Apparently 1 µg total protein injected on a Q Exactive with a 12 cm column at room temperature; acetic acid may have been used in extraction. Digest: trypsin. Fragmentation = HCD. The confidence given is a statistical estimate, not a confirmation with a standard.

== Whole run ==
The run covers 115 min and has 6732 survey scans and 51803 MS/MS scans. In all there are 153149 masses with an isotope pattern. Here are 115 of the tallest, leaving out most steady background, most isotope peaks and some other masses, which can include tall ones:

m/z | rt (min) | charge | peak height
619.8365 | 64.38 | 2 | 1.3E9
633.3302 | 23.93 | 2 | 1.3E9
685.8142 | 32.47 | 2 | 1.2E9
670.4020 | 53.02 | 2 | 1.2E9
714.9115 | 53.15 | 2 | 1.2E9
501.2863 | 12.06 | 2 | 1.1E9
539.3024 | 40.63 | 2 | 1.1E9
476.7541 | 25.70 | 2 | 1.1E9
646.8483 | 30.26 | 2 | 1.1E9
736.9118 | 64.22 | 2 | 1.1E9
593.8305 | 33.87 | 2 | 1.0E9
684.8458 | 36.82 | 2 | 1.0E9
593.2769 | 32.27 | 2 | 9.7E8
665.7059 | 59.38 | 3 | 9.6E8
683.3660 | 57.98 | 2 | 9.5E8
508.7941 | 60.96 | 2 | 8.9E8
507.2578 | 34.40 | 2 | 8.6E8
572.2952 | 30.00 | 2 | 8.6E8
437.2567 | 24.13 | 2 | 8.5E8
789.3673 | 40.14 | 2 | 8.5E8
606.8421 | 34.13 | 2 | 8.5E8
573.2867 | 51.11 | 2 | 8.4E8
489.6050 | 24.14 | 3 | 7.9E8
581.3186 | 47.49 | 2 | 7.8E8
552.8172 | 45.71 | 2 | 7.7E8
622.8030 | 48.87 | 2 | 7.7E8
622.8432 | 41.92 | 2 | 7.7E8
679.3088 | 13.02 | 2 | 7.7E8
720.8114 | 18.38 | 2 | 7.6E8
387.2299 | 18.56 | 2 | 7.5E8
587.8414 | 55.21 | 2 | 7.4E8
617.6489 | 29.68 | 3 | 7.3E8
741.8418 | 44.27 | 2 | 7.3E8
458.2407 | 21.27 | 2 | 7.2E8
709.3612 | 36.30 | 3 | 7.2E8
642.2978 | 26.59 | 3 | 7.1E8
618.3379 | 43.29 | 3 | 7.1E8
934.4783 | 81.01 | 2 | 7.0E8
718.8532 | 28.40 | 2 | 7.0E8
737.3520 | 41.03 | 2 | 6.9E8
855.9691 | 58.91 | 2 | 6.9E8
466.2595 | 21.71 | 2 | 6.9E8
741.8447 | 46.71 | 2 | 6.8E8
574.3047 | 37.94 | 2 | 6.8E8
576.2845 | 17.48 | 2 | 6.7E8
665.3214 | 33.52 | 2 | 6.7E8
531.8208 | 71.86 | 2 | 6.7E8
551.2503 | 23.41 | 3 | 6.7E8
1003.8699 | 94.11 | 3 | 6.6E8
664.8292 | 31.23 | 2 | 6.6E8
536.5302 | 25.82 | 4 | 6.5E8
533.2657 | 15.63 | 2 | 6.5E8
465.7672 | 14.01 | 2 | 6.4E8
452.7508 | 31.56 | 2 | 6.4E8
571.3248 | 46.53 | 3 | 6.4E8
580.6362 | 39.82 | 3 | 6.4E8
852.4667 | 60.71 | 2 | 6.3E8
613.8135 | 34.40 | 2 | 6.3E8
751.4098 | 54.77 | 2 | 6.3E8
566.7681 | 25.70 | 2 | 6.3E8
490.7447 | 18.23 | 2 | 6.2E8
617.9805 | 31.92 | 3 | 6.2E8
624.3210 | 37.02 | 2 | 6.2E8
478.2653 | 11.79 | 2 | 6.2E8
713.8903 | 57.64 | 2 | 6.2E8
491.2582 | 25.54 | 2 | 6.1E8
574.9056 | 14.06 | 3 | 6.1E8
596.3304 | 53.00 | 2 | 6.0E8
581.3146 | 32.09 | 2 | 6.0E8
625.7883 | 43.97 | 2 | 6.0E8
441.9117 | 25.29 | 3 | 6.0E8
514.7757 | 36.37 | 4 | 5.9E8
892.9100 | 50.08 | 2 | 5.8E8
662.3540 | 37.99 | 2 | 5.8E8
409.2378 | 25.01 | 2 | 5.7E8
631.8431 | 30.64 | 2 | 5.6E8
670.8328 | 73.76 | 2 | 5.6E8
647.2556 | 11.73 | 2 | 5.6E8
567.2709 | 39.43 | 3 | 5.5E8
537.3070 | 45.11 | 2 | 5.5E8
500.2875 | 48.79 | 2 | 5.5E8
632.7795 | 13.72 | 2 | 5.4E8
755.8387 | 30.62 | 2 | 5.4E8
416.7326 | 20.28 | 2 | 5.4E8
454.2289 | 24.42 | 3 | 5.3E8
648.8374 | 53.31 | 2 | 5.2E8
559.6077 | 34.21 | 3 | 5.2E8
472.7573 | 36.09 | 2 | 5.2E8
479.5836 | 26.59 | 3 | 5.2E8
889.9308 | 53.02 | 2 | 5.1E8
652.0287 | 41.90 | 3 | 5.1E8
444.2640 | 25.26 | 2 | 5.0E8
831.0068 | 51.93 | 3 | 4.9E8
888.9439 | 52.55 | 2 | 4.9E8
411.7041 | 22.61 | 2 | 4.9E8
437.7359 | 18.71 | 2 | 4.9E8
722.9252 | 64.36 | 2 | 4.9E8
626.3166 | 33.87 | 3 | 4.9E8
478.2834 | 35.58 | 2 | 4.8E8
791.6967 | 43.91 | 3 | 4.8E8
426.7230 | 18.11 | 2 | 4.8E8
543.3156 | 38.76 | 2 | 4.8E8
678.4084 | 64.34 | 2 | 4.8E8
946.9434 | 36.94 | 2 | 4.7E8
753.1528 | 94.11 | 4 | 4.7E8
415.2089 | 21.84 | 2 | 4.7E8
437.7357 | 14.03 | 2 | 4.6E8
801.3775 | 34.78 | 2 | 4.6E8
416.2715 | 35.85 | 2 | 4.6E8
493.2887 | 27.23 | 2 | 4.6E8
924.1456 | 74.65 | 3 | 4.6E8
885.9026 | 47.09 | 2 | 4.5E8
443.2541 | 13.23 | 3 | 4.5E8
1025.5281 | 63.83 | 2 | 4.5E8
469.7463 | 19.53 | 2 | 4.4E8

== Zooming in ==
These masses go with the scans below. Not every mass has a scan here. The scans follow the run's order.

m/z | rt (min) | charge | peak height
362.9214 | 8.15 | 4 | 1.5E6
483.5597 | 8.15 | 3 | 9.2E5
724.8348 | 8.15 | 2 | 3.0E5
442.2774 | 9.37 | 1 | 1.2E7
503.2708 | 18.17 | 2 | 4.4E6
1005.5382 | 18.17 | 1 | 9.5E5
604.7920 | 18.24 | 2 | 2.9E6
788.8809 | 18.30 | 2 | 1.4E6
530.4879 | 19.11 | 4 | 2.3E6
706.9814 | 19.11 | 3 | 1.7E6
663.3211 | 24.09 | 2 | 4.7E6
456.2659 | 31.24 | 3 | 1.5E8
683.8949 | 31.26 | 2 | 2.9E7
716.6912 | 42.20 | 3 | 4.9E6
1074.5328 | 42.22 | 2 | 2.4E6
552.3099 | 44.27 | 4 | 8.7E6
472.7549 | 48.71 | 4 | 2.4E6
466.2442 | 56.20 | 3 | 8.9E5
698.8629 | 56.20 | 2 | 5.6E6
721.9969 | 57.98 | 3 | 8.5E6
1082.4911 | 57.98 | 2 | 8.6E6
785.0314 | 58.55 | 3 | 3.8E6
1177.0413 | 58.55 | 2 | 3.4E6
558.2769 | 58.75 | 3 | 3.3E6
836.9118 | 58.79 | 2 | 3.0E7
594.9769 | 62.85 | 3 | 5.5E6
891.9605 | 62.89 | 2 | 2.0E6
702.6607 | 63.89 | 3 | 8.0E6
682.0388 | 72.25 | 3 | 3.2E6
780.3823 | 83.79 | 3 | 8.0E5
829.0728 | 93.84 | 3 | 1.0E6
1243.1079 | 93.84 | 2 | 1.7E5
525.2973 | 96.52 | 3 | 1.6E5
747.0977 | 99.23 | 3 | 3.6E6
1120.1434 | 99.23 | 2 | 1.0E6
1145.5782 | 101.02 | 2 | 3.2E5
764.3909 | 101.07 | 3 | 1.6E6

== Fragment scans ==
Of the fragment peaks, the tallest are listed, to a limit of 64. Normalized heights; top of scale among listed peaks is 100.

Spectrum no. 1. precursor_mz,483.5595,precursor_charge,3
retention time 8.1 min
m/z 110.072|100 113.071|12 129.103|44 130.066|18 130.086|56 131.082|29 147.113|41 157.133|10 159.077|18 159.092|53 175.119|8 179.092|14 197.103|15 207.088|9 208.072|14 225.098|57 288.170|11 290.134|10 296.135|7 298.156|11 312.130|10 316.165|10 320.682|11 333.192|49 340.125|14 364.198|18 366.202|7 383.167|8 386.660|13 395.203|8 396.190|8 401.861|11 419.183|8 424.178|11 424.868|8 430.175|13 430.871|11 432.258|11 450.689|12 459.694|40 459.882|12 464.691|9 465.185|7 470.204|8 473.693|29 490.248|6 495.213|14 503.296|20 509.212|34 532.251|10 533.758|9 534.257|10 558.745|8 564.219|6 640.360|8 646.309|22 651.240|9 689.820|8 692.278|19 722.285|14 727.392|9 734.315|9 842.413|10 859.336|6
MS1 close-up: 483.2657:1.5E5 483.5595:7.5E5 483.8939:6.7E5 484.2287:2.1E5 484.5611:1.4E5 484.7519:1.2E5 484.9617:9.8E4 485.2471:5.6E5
First choice: ASSHSHDSHAVWK
Confidence: 0.99
Assignments: 147.113: y1; 333.192: y2; 432.258: y3; 503.296: y4; 640.360: y5; 320.682: y5^2+; 727.392: y6; 364.198: y6^2+; 842.413: y7; 490.248: y8^2+; 533.758: y9^2+; 401.861: y10^3+; 430.871: y11^3+; 459.882: y12^3+; 159.077: b2; 383.167: b4; 470.204: b5; 722.285: b7; 473.693: b9^2+; 509.212: b10^2+; 558.745: b11^2+; 129.103: y1-H2O; 130.086: y1-NH3; 316.165: y2-NH3; 464.691: b9-H2O^2+; 131.082: a2; 197.103: int(SH-CO); 207.088: int(SH-H2O); 225.098: int(SH); 296.135: int(SHA); 312.130: int(SSH); 340.125: int(SHD); 395.203: int(SHAV); 110.072: Imm-H; 159.092: Imm-W; 534.257: y9^2+ isotope

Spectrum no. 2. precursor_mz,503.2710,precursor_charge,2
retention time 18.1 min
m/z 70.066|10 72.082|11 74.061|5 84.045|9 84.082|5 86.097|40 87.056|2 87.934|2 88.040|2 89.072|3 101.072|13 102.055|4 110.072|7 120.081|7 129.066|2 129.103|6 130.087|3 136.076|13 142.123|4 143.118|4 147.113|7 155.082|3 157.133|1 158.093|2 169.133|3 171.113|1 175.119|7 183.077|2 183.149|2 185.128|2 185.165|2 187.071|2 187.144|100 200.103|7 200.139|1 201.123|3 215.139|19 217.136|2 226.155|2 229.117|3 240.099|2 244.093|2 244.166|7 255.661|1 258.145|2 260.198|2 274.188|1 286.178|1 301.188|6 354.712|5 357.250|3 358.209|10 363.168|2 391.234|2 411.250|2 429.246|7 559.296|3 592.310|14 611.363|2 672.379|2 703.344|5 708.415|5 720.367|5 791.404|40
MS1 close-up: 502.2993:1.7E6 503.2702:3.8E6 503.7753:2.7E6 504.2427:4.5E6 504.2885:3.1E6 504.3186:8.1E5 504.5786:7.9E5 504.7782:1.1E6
First choice: TIAQYAGGPK
Confidence: 0.99
Assignments: 147.113: y1; 244.166: y2; 301.188: y3; 358.209: y4; 429.246: y5; 592.310: y6; 720.367: y7; 791.404: y8; 215.139: b2; 286.178: b3; 129.103: y1-H2O; 130.087: y1-NH3; 226.155: y2-H2O; 703.344: y7-NH3; 74.061: a1; 187.144: a2; 129.066: int(AG); 155.082: int(GP); 157.133: int(IA-CO); 185.128: int(IA); 200.103: int(AQ); 363.168: int(AQY); 70.066: Imm-P; 84.045: Imm-Q-NH3; 84.082: Imm-K-NH3; 86.097: Imm-L/I; 101.072: Imm-Q; 136.076: Imm-Y

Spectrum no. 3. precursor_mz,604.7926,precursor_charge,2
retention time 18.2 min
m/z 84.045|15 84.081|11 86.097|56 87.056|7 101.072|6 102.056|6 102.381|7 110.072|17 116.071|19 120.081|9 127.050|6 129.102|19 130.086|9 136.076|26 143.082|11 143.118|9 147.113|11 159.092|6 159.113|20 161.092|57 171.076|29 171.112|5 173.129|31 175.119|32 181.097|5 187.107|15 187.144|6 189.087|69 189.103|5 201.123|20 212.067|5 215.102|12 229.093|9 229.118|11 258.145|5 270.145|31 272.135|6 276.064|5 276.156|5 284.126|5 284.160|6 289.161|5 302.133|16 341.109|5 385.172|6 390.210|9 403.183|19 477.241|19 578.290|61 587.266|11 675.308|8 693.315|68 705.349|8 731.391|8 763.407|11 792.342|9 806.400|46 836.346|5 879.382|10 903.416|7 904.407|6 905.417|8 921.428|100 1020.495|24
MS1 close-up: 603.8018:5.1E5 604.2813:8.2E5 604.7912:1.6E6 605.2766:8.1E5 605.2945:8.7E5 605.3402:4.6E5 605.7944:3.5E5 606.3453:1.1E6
First choice: TSVDLDTSTNR
Confidence: 0.99
Assignments: 175.119: y1; 289.161: y2; 390.210: y3; 477.241: y4; 578.290: y5; 693.315: y6; 806.400: y7; 921.428: y8; 1020.495: y9; 189.087: b2; 403.183: b4; 272.135: y2-NH3; 675.308: y6-H2O; 903.416: y8-H2O; 904.407: y8-NH3; 171.076: b2-H2O; 270.145: b3-H2O; 385.172: b4-H2O; 161.092: a2; 159.113: int(SV-CO); 187.107: int(SV); 201.123: int(DL-CO); 215.102: int(VD); 229.118: int(DL); 284.126: int(SVD-H2O); 302.133: int(SVD); 86.097: Imm-L/I; 87.056: Imm-N

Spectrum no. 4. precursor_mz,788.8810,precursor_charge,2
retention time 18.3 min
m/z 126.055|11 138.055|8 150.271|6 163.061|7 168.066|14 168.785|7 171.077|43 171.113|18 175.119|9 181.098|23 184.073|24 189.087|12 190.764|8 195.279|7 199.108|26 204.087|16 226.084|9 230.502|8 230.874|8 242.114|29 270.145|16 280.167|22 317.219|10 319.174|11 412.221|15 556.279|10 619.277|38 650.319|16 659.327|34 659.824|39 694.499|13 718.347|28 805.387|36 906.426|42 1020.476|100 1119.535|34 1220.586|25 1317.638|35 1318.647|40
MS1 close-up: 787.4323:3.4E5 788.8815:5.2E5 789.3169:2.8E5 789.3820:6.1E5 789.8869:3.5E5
First choice: STAPTVNTSVGNESGR
Confidence: 0.99
Assignments: 175.119: y1; 319.174: y3; 619.277: y6; 718.347: y7; 805.387: y8; 906.426: y9; 1020.476: y10; 1119.535: y11; 1220.586: y12; 1317.638: y13; 659.327: y13^2+; 189.087: b2; 650.319: y13-H2O^2+; 171.077: b2-H2O; 242.114: b3-H2O; 171.113: int(PT-CO); 181.098: int(PT-H2O); 199.108: int(PT); 270.145: int(TAP); 412.221: int(PTVN); 659.824: y13^2+ isotope; 1318.647: y13 isotope

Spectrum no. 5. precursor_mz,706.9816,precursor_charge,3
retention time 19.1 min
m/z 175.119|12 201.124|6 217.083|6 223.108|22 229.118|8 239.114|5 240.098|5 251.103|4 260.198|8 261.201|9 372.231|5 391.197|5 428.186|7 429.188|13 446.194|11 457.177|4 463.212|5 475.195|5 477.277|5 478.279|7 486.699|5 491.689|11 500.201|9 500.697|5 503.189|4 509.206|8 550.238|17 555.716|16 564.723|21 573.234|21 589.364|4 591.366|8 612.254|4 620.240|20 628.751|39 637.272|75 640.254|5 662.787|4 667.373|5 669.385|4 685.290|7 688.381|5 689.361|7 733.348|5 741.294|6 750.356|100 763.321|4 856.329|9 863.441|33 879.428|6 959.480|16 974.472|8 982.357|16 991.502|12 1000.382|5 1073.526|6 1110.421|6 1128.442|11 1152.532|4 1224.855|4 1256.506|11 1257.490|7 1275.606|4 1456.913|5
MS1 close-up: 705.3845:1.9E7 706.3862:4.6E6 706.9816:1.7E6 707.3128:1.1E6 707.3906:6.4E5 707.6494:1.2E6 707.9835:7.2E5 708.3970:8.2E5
First choice: SYDHHTDGSQQILSSC[+57.0215]QR
Confidence: 0.99
Assignments: 175.119: y1; 463.212: y3; 550.238: y4; 637.272: y5; 750.356: y6; 863.441: y7; 991.502: y8; 251.103: b2; 503.189: b4; 640.254: b5; 741.294: b6; 856.329: b7; 457.177: b8^2+; 1000.382: b9; 500.697: b9^2+; 1128.442: b10; 564.723: b10^2+; 1256.506: b11; 628.751: b11^2+; 685.290: b12^2+; 620.240: y5-NH3; 974.472: y8-NH3; 982.357: b9-H2O; 491.689: b9-H2O^2+; 1110.421: b10-H2O; 555.716: b10-H2O^2+; 223.108: a2; 475.195: a4; 612.254: a5; 201.124: int(LS); 217.083: int(TD); 239.114: int(HT)

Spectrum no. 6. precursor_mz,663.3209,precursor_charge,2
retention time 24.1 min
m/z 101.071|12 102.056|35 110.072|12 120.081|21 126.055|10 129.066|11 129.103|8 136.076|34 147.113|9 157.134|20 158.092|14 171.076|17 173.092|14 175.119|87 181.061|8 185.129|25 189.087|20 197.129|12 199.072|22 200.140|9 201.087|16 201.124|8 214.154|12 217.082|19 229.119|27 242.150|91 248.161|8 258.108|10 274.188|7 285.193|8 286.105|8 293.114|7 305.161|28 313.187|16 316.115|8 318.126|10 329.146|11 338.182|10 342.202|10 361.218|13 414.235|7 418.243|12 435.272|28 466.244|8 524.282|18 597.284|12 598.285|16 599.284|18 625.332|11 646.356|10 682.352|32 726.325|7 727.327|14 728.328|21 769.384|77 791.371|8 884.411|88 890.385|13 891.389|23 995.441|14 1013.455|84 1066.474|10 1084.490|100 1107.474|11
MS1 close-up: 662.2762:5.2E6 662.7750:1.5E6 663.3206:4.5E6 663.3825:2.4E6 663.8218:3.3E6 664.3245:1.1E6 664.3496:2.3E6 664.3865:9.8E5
First choice: GAIAEDSGTYSVR
Confidence: 0.99
Assignments: 175.119: y1; 274.188: y2; 361.218: y3; 524.282: y4; 625.332: y5; 682.352: y6; 769.384: y7; 884.411: y8; 1013.455: y9; 1084.490: y10; 129.066: b2; 242.150: b3; 313.187: b4; 158.092: y1-NH3; 995.441: y9-H2O; 1066.474: y10-H2O; 101.071: a2; 214.154: a3; 285.193: a4; 157.134: int(AI-CO); 173.092: int(AE-CO); 185.129: int(AI); 201.087: int(AE); 316.115: int(AED); 102.056: Imm-E; 136.076: Imm-Y

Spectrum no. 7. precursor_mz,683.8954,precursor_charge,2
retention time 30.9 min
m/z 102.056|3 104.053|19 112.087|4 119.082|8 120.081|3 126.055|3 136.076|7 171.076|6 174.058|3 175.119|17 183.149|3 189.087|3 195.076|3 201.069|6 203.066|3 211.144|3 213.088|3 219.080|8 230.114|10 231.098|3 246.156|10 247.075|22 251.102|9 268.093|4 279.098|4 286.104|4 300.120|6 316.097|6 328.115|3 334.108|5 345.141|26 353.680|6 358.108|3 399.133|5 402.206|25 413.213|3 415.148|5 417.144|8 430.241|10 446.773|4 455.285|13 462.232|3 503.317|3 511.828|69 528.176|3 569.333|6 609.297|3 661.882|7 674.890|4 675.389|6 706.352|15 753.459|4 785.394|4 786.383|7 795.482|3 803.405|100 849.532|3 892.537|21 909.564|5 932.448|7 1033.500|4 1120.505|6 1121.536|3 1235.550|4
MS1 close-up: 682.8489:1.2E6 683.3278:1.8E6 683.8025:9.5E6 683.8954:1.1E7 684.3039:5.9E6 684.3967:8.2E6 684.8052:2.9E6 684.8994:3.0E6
First choice: TQDLPLIRPASR
Confidence: 0.90
Assignments: 175.119: y1; 430.241: y4; 909.564: y8; 455.285: y8^2+; 511.828: y9^2+; 230.114: b2; 345.141: b3; 413.213: y4-NH3; 795.482: y7-NH3; 892.537: y8-NH3; 446.773: y8-NH3^2+; 503.317: y9-NH3^2+; 213.088: b2-NH3; 328.115: b3-NH3; 674.890: prec-H2O^2+; 112.087: Imm-R-NH3; 675.389: prec-H2O^2+ isotope
Probable second peptide in the scan: MDSTEPPFSEAR, 2+, precursor 683.80. Ions: 246.156: y2; 247.075: b2; 334.108: b3; 462.232: y4; 609.297: y5; 706.352: y6; 803.405: y7; 932.448: y8; 1033.500: y9; 1235.550: y11

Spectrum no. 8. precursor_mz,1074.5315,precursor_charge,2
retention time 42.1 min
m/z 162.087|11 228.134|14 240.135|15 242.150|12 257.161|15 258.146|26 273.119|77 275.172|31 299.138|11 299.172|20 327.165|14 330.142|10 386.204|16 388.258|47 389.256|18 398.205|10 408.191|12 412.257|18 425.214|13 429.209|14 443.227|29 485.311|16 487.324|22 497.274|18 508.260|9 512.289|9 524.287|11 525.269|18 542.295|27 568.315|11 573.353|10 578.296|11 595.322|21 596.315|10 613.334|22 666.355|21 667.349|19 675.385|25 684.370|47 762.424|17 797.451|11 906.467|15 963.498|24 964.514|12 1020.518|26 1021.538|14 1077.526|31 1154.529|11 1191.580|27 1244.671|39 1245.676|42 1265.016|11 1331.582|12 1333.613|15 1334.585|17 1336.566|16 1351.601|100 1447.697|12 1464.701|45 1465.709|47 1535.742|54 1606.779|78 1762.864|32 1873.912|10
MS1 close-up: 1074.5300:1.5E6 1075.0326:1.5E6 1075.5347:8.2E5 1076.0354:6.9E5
First choice: SGQIGVAAIC[+57.0215]NGGGGSSGMVIQK
Confidence: 0.99
Assignments: 275.172: y2; 388.258: y3; 487.324: y4; 675.385: y6; 762.424: y7; 906.467: y9; 963.498: y10; 1020.518: y11; 1077.526: y12; 1191.580: y13; 1351.601: y14; 1464.701: y15; 1535.742: y16; 1606.779: y17; 1762.864: y19; 273.119: b3; 386.204: b4; 443.227: b5; 542.295: b6; 613.334: b7; 684.370: b8; 797.451: b9; 1873.912: b21; 257.161: y2-H2O; 258.146: y2-NH3; 1333.613: y14-H2O; 1334.585: y14-NH3; 425.214: b5-H2O; 524.287: b6-H2O; 525.269: b6-NH3; 595.322: b7-H2O; 596.315: b7-NH3; 666.355: b8-H2O; 667.349: b8-NH3; 228.134: int(GVA); 242.150: int(QI); 299.172: int(GQI); 1465.709: y15 isotope

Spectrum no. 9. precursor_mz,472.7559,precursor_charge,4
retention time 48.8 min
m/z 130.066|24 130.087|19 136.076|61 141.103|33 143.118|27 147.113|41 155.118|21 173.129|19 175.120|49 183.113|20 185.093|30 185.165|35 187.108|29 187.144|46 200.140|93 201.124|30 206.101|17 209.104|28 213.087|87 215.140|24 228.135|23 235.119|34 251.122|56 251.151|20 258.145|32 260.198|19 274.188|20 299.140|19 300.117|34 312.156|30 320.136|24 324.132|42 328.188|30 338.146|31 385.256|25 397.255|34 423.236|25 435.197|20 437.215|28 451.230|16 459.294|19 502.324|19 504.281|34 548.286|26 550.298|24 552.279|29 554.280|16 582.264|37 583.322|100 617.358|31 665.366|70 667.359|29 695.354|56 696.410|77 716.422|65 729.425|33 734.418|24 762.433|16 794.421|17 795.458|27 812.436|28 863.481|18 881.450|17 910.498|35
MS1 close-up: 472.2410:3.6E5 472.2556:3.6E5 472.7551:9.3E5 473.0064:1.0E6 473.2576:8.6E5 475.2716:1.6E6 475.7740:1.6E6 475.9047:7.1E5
First choice: FPHAEIVSPDVLGEHLK
Confidence: 0.99
Assignments: 147.113: y1; 260.198: y2; 397.255: y3; 583.322: y5; 696.410: y6; 910.498: y8; 504.281: y9^2+; 582.264: b5; 695.354: b6; 794.421: b7; 881.450: b8; 130.087: y1-NH3; 667.359: a6; 300.117: int(SPD); 312.156: int(PDV); 320.136: int(HAE-H2O); 324.132: int(GEH); 328.188: int(DVL); 338.146: int(HAE); 435.197: int(PHAE); 437.215: int(LGEH); 451.230: int(HAEI); 548.286: int(PHAEI)

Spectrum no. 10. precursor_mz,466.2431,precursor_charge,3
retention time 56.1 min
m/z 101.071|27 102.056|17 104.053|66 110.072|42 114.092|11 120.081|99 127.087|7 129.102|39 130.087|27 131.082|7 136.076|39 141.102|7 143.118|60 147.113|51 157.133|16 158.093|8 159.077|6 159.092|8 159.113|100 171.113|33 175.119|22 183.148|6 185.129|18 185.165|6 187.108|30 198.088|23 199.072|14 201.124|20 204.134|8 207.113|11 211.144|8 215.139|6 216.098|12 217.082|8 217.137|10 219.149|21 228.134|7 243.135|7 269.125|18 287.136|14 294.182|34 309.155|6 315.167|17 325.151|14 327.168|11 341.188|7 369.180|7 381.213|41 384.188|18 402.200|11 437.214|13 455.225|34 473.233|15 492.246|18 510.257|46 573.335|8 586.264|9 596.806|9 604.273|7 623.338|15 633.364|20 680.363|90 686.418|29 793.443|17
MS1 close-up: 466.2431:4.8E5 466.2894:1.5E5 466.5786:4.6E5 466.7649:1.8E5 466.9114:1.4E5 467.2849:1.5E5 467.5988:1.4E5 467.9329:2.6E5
First choice: SVQSAMLGIESFK
Confidence: 0.99
Assignments: 147.113: y1; 294.182: y2; 381.213: y3; 510.257: y4; 623.338: y5; 680.363: y6; 793.443: y7; 187.108: b2; 315.167: b3; 402.200: b4; 473.233: b5; 604.273: b6; 129.102: y1-H2O; 130.087: y1-NH3; 492.246: y4-H2O; 596.806: y11-H2O^2+; 384.188: b4-H2O; 455.225: b5-H2O; 586.264: b6-H2O; 159.113: a2; 131.082: int(SA-CO); 143.118: int(LG-CO); 159.077: int(SA); 171.113: int(LG); 198.088: int(QS-H2O); 199.072: int(ES-H2O); 215.139: int(IE-CO); 216.098: int(QS); 217.082: int(ES); 228.134: int(VQ); 243.135: int(IE); 269.125: int(QSA-H2O); 287.136: int(QSA); 101.071: Imm-Q; 102.056: Imm-E; 104.053: Imm-M; 120.081: Imm-F

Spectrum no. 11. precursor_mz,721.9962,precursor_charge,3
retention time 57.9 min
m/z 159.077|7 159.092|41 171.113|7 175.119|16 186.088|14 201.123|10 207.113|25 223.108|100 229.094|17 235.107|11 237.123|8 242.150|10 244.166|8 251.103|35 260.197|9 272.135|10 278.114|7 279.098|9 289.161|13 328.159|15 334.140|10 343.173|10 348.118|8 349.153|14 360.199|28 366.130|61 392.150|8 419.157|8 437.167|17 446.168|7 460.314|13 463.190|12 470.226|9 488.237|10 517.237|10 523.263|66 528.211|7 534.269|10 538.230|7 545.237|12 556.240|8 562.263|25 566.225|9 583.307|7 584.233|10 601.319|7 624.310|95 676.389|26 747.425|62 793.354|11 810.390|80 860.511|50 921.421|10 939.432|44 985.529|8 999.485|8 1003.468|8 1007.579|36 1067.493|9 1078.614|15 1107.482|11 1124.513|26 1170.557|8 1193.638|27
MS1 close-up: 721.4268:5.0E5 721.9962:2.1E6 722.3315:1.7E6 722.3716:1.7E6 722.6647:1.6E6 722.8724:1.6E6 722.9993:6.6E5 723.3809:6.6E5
First choice: AYNNVLDSYGQEWTYANR
Confidence: 0.99
Assignments: 175.119: y1; 289.161: y2; 360.199: y3; 523.263: y4; 624.310: y5; 810.390: y6; 939.432: y7; 1067.493: y8; 1124.513: y9; 235.107: b2; 349.153: b3; 463.190: b4; 562.263: b5; 272.135: y2-NH3; 343.173: y3-NH3; 921.421: y7-H2O; 1107.482: y9-NH3; 446.168: b4-NH3; 545.237: b5-NH3; 207.113: a2; 534.269: a5; 186.088: int(GQ); 229.094: int(NN); 278.114: int(YN); 328.159: int(NNV); 159.092: Imm-W
Probable second peptide in the scan: SYDAFIASESLIK, 2+, precursor 722.37. Ions: 251.103: b2; 260.197: y2; 366.130: b3; 437.167: b4; 460.314: y4; 584.233: b5; 676.389: y6; 747.425: y7; 860.511: y8; 1007.579: y9; 1078.614: y10; 1193.638: y11

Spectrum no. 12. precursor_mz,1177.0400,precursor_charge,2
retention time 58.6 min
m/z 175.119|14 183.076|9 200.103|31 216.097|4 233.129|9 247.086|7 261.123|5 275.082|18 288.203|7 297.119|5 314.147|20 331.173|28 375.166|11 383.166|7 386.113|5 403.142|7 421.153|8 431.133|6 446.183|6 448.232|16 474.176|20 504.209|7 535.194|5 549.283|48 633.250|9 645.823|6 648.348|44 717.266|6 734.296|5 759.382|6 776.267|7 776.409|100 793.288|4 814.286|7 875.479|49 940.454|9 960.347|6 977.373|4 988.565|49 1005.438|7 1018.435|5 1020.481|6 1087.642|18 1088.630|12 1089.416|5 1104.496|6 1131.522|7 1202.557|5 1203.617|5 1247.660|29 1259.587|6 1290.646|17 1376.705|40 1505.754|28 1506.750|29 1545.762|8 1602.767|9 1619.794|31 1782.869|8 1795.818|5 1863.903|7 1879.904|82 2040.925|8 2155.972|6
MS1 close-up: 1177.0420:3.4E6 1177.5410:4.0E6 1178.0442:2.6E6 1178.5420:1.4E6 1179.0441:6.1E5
First choice: AQNC[+57.0215]PYNEEC[+57.0215]VLVQVTC[+57.0215]IR
Confidence: 0.99
Assignments: 175.119: y1; 288.203: y2; 448.232: y3; 549.283: y4; 648.348: y5; 776.409: y6; 875.479: y7; 988.565: y8; 1087.642: y9; 1247.660: y10; 1376.705: y11; 1505.754: y12; 1619.794: y13; 1782.869: y14; 1879.904: y15; 940.454: y15^2+; 1020.481: y16^2+; 200.103: b2; 314.147: b3; 474.176: b4; 734.296: b6; 977.373: b8; 759.382: y6-NH3; 1602.767: y13-NH3; 183.076: b2-NH3; 297.119: b3-NH3; 717.266: b6-NH3; 960.347: b8-NH3; 446.183: a4; 233.129: int(PY-CO); 247.086: int(NC[+57.0215]-CO); 261.123: int(PY); 275.082: int(NC[+57.0215]); 375.166: int(PYN); 403.142: int(QNC[+57.0215]); 421.153: int(C[+57.0215]PY); 504.209: int(PYNE); 633.250: int(PYNEE); 793.288: int(PYNEEC[+57.0215]); 1506.750: y12 isotope

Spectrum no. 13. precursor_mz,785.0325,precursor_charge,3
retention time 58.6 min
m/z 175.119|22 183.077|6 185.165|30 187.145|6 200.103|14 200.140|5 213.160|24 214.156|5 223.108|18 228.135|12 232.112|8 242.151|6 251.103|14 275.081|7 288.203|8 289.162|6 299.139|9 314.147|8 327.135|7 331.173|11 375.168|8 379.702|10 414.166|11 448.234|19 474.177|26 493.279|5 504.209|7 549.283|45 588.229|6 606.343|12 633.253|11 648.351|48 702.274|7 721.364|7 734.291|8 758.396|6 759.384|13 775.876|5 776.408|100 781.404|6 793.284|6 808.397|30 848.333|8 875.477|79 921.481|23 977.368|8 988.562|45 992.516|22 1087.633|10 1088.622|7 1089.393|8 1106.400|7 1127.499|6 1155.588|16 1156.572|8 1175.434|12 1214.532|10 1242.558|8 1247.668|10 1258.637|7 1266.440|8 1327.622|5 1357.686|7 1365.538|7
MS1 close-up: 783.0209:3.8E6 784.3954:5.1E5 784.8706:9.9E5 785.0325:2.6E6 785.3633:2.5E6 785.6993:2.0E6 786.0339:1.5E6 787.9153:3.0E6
Same neutral mass as scan 12, in a different charge state and at about the same time. Shared peaks include that scan's y3, y4, y5, y6, y7, y8, y9 and y10.
First choice: AQNC[+57.0215]PYNEEC[+57.0215]VLVQVTC[+57.0215]IR
Confidence: 0.99
Assignments: 175.119: y1; 288.203: y2; 448.234: y3; 549.283: y4; 648.351: y5; 776.408: y6; 875.477: y7; 988.562: y8; 1087.633: y9; 1247.668: y10; 200.103: b2; 314.147: b3; 474.177: b4; 734.291: b6; 848.333: b7; 977.368: b8; 1266.440: b10; 1365.538: b11; 758.396: y6-H2O; 759.384: y6-NH3; 379.702: y6-H2O^2+; 183.077: b2-NH3; 1089.393: b9-NH3; 185.165: int(VL-CO); 200.140: int(VQ-CO); 213.160: int(VL); 228.135: int(VQ); 275.081: int(NC[+57.0215]); 375.168: int(PYN); 504.209: int(PYNE); 633.253: int(PYNEE); 793.284: int(PYNEEC[+57.0215])

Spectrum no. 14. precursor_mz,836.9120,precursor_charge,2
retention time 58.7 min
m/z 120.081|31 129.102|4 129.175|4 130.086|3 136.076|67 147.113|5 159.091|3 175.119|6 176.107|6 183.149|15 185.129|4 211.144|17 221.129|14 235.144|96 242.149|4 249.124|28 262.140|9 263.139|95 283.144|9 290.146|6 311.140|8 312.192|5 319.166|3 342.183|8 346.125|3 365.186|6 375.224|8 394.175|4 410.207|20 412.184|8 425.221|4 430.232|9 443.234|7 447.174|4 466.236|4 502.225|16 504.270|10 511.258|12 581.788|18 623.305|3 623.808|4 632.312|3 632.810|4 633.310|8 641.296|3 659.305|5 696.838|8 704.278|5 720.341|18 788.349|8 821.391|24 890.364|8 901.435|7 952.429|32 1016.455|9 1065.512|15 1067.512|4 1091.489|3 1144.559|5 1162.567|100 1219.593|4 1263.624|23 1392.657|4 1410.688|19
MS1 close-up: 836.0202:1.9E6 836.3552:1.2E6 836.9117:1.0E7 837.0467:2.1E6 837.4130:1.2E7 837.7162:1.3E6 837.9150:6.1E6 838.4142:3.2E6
First choice: VYFTPLMTSEELDK
Confidence: 0.99
Assignments: 147.113: y1; 262.140: y2; 375.224: y3; 504.270: y4; 633.310: y5; 720.341: y6; 821.391: y7; 952.429: y8; 1065.512: y9; 1162.567: y10; 581.788: y10^2+; 1263.624: y11; 632.312: y11^2+; 1410.688: y12; 263.139: b2; 410.207: b3; 511.258: b4; 129.102: y1-H2O; 130.086: y1-NH3; 1144.559: y10-H2O; 623.305: y11-H2O^2+; 696.838: y12-H2O^2+; 235.144: a2; 183.149: int(PL-CO); 211.144: int(PL); 221.129: int(FT-CO); 249.124: int(FT); 283.144: int(YF-CO); 311.140: int(YF); 312.192: int(TPL); 342.183: int(PLM); 346.125: int(SEE); 394.175: int(YFT-H2O); 412.184: int(YFT); 443.234: int(TPLM); 447.174: int(TSEE); 659.305: int(PLMTSE); 120.081: Imm-F; 136.076: Imm-Y; 623.808: y11-H2O^2+ isotope; 632.810: y11^2+ isotope

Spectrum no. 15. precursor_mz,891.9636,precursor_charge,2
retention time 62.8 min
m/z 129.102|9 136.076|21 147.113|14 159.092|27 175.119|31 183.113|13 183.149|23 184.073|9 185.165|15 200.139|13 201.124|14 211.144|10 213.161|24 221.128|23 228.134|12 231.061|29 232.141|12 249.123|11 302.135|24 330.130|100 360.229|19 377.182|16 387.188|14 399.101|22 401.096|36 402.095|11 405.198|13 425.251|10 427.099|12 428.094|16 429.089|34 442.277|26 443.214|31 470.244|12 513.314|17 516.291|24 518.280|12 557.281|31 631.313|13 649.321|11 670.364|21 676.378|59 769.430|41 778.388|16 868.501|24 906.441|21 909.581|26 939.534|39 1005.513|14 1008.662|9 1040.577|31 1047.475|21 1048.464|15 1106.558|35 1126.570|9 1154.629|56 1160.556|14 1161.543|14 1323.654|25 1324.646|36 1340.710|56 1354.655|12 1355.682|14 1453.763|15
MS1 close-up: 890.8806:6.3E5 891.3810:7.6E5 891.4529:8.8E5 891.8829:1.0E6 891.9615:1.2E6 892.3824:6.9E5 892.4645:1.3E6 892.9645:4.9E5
First choice: DDVIWNTAVVISHTGR
Confidence: 0.99
Assignments: 175.119: y1; 232.141: y2; 470.244: y4; 557.281: y5; 670.364: y6; 769.430: y7; 868.501: y8; 939.534: y9; 1040.577: y10; 1154.629: y11; 1340.710: y12; 231.061: b2; 330.130: b3; 443.214: b4; 302.135: a3; 183.113: int(IS-H2O); 185.165: int(VI-CO); 201.124: int(IS); 213.161: int(VI); 159.092: Imm-W
Probable second peptide in the scan: TFQVGGNPWNC[+57.0215]NC[+57.0215]DTQFMLEEK, 3+, precursor 892.39. Ions: 147.113: y1; 249.123: b2; 377.182: b3; 405.198: y3; 518.280: y4; 649.321: y5

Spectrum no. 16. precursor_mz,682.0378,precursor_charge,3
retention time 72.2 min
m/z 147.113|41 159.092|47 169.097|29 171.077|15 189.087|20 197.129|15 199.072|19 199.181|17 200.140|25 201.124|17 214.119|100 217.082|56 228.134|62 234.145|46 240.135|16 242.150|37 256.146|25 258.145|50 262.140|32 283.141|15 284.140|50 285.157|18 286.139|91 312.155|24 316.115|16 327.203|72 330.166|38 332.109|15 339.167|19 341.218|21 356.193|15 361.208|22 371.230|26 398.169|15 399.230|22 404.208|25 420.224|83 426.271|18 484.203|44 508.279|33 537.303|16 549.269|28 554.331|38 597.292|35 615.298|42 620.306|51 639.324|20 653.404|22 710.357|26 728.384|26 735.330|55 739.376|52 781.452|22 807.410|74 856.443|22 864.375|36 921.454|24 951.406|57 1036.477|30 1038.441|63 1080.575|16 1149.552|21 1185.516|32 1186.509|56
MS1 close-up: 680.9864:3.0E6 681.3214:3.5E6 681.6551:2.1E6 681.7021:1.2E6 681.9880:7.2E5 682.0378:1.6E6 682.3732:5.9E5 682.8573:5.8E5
First choice: no peptide assigned

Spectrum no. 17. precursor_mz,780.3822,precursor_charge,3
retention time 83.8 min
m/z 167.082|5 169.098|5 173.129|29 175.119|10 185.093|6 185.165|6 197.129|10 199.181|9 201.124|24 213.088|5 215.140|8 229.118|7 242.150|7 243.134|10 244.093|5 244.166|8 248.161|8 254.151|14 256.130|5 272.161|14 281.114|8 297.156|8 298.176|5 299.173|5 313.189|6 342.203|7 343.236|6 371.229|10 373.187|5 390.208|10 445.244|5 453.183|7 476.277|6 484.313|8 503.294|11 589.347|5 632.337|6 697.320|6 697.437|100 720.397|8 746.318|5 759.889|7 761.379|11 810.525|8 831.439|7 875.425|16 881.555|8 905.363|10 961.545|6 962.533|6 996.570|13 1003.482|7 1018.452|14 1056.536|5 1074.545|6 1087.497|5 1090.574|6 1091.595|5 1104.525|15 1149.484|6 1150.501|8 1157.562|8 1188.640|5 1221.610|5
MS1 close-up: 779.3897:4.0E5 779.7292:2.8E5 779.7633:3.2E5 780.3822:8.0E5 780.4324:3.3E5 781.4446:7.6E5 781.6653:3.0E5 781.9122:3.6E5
First choice: MREEC[+57.0215]QALMVELQMLLDTK selected as M+1
Confidence: 0.90
Assignments: 248.161: y2; 476.277: y4; 589.347: y5; 720.397: y6; 961.545: y8; 1090.574: y9; 905.363: b7; 453.183: b7^2+; 1018.452: b8; 1149.484: b9; 831.439: y7-NH3; 1087.497: b18-H2O^2+

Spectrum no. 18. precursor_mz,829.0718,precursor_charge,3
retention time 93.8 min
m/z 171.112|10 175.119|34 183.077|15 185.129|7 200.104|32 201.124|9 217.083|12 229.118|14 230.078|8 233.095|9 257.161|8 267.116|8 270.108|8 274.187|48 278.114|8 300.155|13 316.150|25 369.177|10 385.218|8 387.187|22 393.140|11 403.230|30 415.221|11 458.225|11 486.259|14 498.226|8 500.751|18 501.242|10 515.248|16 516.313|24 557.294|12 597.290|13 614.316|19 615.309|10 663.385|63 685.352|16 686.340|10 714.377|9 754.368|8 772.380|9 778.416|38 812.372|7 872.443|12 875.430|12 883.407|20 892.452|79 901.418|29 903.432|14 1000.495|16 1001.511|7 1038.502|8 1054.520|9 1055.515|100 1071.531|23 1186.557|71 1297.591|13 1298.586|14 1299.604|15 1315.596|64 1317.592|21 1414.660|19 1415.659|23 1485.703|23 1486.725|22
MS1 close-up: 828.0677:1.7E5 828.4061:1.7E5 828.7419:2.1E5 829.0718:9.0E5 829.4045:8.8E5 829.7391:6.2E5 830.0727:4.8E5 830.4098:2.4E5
First choice: AQSDLVASEVAVEMYNDFLEVR
Confidence: 0.99
Assignments: 175.119: y1; 274.187: y2; 403.230: y3; 516.313: y4; 663.385: y5; 778.416: y6; 892.452: y7; 1055.515: y8; 1186.557: y9; 1315.596: y10; 1414.660: y11; 1485.703: y12; 200.104: b2; 515.248: b5; 614.316: b6; 685.352: b7; 772.380: b8; 901.418: b9; 1000.495: b10; 1071.531: b11; 257.161: y2-NH3; 385.218: y3-H2O; 875.430: y7-NH3; 1038.502: y8-NH3; 1297.591: y10-H2O; 1298.586: y10-NH3; 183.077: b2-NH3; 270.108: b3-NH3; 498.226: b5-NH3; 597.290: b6-NH3; 754.368: b8-H2O; 883.407: b9-H2O; 171.112: int(VA); 201.124: int(DL-CO); 217.083: int(SE); 229.118: int(DL); 230.078: int(ND); 278.114: int(YN); 300.155: int(EVA); 316.150: int(SDL); 387.187: int(VASE); 393.140: int(YND); 415.221: int(SDLV); 1415.659: y11 isotope

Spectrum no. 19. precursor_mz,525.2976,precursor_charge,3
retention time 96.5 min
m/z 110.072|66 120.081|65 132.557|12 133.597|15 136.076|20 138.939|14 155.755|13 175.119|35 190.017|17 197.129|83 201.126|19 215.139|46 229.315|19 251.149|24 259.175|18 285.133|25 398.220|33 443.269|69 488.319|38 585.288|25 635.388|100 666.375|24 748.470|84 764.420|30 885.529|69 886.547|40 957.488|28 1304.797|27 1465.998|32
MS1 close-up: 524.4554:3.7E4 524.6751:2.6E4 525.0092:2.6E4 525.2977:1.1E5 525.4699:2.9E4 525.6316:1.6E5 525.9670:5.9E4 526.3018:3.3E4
First choice: ELADLFHLFSLIR
Confidence: 0.99
Assignments: 175.119: y1; 488.319: y4; 635.388: y5; 748.470: y6; 885.529: y7; 443.269: y7^2+; 666.375: y11^2+; 215.139: a2; 251.149: int(HL); 285.133: int(FH); 398.220: int(LFH); 110.072: Imm-H; 120.081: Imm-F

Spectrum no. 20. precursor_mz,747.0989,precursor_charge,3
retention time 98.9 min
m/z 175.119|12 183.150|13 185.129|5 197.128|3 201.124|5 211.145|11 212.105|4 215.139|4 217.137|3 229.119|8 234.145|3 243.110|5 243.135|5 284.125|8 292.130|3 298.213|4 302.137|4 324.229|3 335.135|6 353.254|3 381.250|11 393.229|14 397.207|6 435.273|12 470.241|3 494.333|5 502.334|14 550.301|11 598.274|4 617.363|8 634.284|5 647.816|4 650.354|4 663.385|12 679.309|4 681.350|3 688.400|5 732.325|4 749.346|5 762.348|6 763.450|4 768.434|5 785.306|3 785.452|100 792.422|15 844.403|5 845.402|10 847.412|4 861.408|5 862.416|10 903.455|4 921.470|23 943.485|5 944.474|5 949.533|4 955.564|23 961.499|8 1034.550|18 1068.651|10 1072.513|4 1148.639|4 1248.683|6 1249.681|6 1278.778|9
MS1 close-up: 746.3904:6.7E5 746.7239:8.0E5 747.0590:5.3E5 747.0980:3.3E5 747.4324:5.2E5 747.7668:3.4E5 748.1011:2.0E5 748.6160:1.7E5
First choice: YNGITEALVPLLGIPADLITR
Confidence: 0.99
Assignments: 175.119: y1; 502.334: y4; 617.363: y5; 688.400: y6; 785.452: y7; 393.229: y7^2+; 955.564: y9; 1068.651: y10; 1278.778: y12; 335.135: b3; 749.346: b7; 961.499: b9; 732.325: b7-NH3; 845.402: b8-NH3; 943.485: b9-H2O; 944.474: b9-NH3; 183.150: int(PL-CO); 185.129: int(AL); 197.128: int(VP); 211.145: int(PL); 215.139: int(IT); 284.125: int(PAD); 302.137: int(TEA); 324.229: int(PLL); 381.250: int(ALVP); 397.207: int(IPAD); 494.333: int(PLLGI)
Probable second peptide in the scan: IDYQNQVQTLLEEIDFLR, 3+, precursor 746.39. Ions: 229.119: b2; 435.273: y3; 550.301: y4; 634.284: b5; 663.385: y5; 792.422: y6; 861.408: b7; 921.470: y7; 1034.550: y8; 1248.683: y10

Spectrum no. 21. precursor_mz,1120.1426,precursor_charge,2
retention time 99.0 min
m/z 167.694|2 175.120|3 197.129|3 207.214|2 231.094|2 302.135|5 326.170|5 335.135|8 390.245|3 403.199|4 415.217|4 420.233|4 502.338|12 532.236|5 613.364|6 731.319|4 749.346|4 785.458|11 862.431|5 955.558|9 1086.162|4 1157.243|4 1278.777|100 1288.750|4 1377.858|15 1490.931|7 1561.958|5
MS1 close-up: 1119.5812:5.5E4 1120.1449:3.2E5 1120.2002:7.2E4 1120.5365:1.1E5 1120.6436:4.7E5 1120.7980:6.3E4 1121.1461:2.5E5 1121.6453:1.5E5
The same neutral mass as scan 20, at another charge and at about the same time. The peaks in common include scan 20's b3, b7, y1, y4, y7, y9 and y12.
First choice: YNGITEALVPLLGIPADLITR
Confidence: 0.90
Assignments: 175.120: y1; 502.338: y4; 785.458: y7; 955.558: y9; 1278.777: y12; 1377.858: y13; 1490.931: y14; 1561.958: y15; 335.135: b3; 749.346: b7; 862.431: b8; 532.236: b5-NH3; 197.129: int(VP); 302.135: int(TEA); 415.217: int(ITEA)

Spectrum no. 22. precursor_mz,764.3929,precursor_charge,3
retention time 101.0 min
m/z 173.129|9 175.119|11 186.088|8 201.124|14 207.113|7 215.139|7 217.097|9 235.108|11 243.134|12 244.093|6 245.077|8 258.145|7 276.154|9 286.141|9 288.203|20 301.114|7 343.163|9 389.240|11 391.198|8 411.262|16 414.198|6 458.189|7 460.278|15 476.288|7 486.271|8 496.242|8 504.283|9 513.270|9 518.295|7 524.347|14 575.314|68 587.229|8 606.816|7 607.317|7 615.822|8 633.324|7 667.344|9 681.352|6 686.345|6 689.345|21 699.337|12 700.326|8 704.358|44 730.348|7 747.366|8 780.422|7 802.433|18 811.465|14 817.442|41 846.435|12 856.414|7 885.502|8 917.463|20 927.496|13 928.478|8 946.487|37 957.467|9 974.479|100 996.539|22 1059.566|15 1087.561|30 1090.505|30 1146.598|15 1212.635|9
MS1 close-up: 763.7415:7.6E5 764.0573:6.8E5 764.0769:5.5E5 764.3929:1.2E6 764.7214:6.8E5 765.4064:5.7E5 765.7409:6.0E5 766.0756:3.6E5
First choice: FSVGIENVEDIIGDLNDALEK selected as M+1
Confidence: 0.99
Assignments: 276.154: y2; 389.240: y3; 460.278: y4; 689.345: y6; 802.433: y7; 917.463: y8; 974.479: y9; 1087.561: y10; 235.108: b2; 391.198: b4; 504.283: b5; 633.324: b6; 747.366: b7; 846.435: b8; 1090.505: b10; 258.145: y2-H2O; 217.097: b2-H2O; 486.271: b5-H2O; 730.348: b7-NH3; 957.467: b9-H2O; 207.113: a2; 476.288: a5; 215.139: int(IE-CO); 243.134: int(IE); 244.093: int(EN); 245.077: int(ED); 286.141: int(IGD); 301.114: int(NDA); 343.163: int(ENV); 414.198: int(GIEN); 458.189: int(NVED)

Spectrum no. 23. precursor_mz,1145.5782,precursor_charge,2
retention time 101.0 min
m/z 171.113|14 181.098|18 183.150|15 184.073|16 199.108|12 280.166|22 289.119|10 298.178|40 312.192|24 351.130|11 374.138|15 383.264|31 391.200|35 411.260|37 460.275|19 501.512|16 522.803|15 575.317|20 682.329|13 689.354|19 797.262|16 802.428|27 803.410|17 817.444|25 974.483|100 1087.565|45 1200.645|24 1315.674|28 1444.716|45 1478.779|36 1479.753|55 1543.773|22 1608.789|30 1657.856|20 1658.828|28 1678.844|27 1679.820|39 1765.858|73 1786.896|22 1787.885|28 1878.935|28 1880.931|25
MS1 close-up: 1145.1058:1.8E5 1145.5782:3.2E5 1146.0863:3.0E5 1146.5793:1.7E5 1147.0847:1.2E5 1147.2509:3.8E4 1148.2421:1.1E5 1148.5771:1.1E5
First choice: FSVGIENVEDIIGDLNDALEK
Confidence: 0.99
Assignments: 460.275: y4; 689.354: y6; 802.428: y7; 974.483: y9; 1087.565: y10; 1200.645: y11; 1315.674: y12; 1444.716: y13; 1543.773: y14; 1657.856: y15; 1786.896: y16; 391.200: b4; 1787.885: y16 isotope
Probable second peptide in the scan: IPTVISAEGQFSLELEGTELR, 2+, precursor 1145.11. Ions: 312.192: b3; 411.260: b4; 575.317: y5; 817.444: y7; 1765.858: y16; 1878.935: y17

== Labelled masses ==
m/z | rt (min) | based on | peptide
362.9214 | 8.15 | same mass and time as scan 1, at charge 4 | ASSHSHDSHAVWK
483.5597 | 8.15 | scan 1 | ASSHSHDSHAVWK
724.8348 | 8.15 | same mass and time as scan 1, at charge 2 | ASSHSHDSHAVWK
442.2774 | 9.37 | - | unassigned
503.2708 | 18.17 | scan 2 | TIAQYAGGPK
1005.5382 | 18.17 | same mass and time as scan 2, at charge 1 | TIAQYAGGPK
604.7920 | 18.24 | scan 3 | TSVDLDTSTNR
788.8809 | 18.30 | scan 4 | STAPTVNTSVGNESGR
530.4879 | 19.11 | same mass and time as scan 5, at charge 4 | SYDHHTDGSQQILSSC[+57.0215]QR
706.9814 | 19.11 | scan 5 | SYDHHTDGSQQILSSC[+57.0215]QR
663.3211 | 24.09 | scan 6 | GAIAEDSGTYSVR
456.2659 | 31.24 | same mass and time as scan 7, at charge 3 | TQDLPLIRPASR
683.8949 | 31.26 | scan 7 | TQDLPLIRPASR
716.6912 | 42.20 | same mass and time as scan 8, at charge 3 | SGQIGVAAIC[+57.0215]NGGGGSSGMVIQK
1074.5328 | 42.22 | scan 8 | SGQIGVAAIC[+57.0215]NGGGGSSGMVIQK
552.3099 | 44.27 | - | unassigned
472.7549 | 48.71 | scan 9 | FPHAEIVSPDVLGEHLK
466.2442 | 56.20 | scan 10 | SVQSAMLGIESFK
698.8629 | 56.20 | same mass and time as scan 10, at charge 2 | SVQSAMLGIESFK
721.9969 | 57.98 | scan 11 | AYNNVLDSYGQEWTYANR
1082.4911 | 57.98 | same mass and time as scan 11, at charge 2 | AYNNVLDSYGQEWTYANR
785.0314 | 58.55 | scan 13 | AQNC[+57.0215]PYNEEC[+57.0215]VLVQVTC[+57.0215]IR
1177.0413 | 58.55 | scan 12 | AQNC[+57.0215]PYNEEC[+57.0215]VLVQVTC[+57.0215]IR
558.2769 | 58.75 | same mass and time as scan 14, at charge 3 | VYFTPLMTSEELDK
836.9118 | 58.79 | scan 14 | VYFTPLMTSEELDK
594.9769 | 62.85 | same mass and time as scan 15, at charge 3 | DDVIWNTAVVISHTGR
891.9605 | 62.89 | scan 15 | DDVIWNTAVVISHTGR
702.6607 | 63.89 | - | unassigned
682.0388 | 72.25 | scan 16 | unassigned
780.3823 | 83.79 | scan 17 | MREEC[+57.0215]QALMVELQMLLDTK selected as M+1
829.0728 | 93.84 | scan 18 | AQSDLVASEVAVEMYNDFLEVR
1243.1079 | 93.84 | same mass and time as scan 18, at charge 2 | AQSDLVASEVAVEMYNDFLEVR
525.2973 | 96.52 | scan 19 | ELADLFHLFSLIR
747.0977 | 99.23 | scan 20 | YNGITEALVPLLGIPADLITR
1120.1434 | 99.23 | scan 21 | YNGITEALVPLLGIPADLITR
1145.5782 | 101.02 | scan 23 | FSVGIENVEDIIGDLNDALEK
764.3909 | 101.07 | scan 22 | FSVGIENVEDIIGDLNDALEK selected as M+1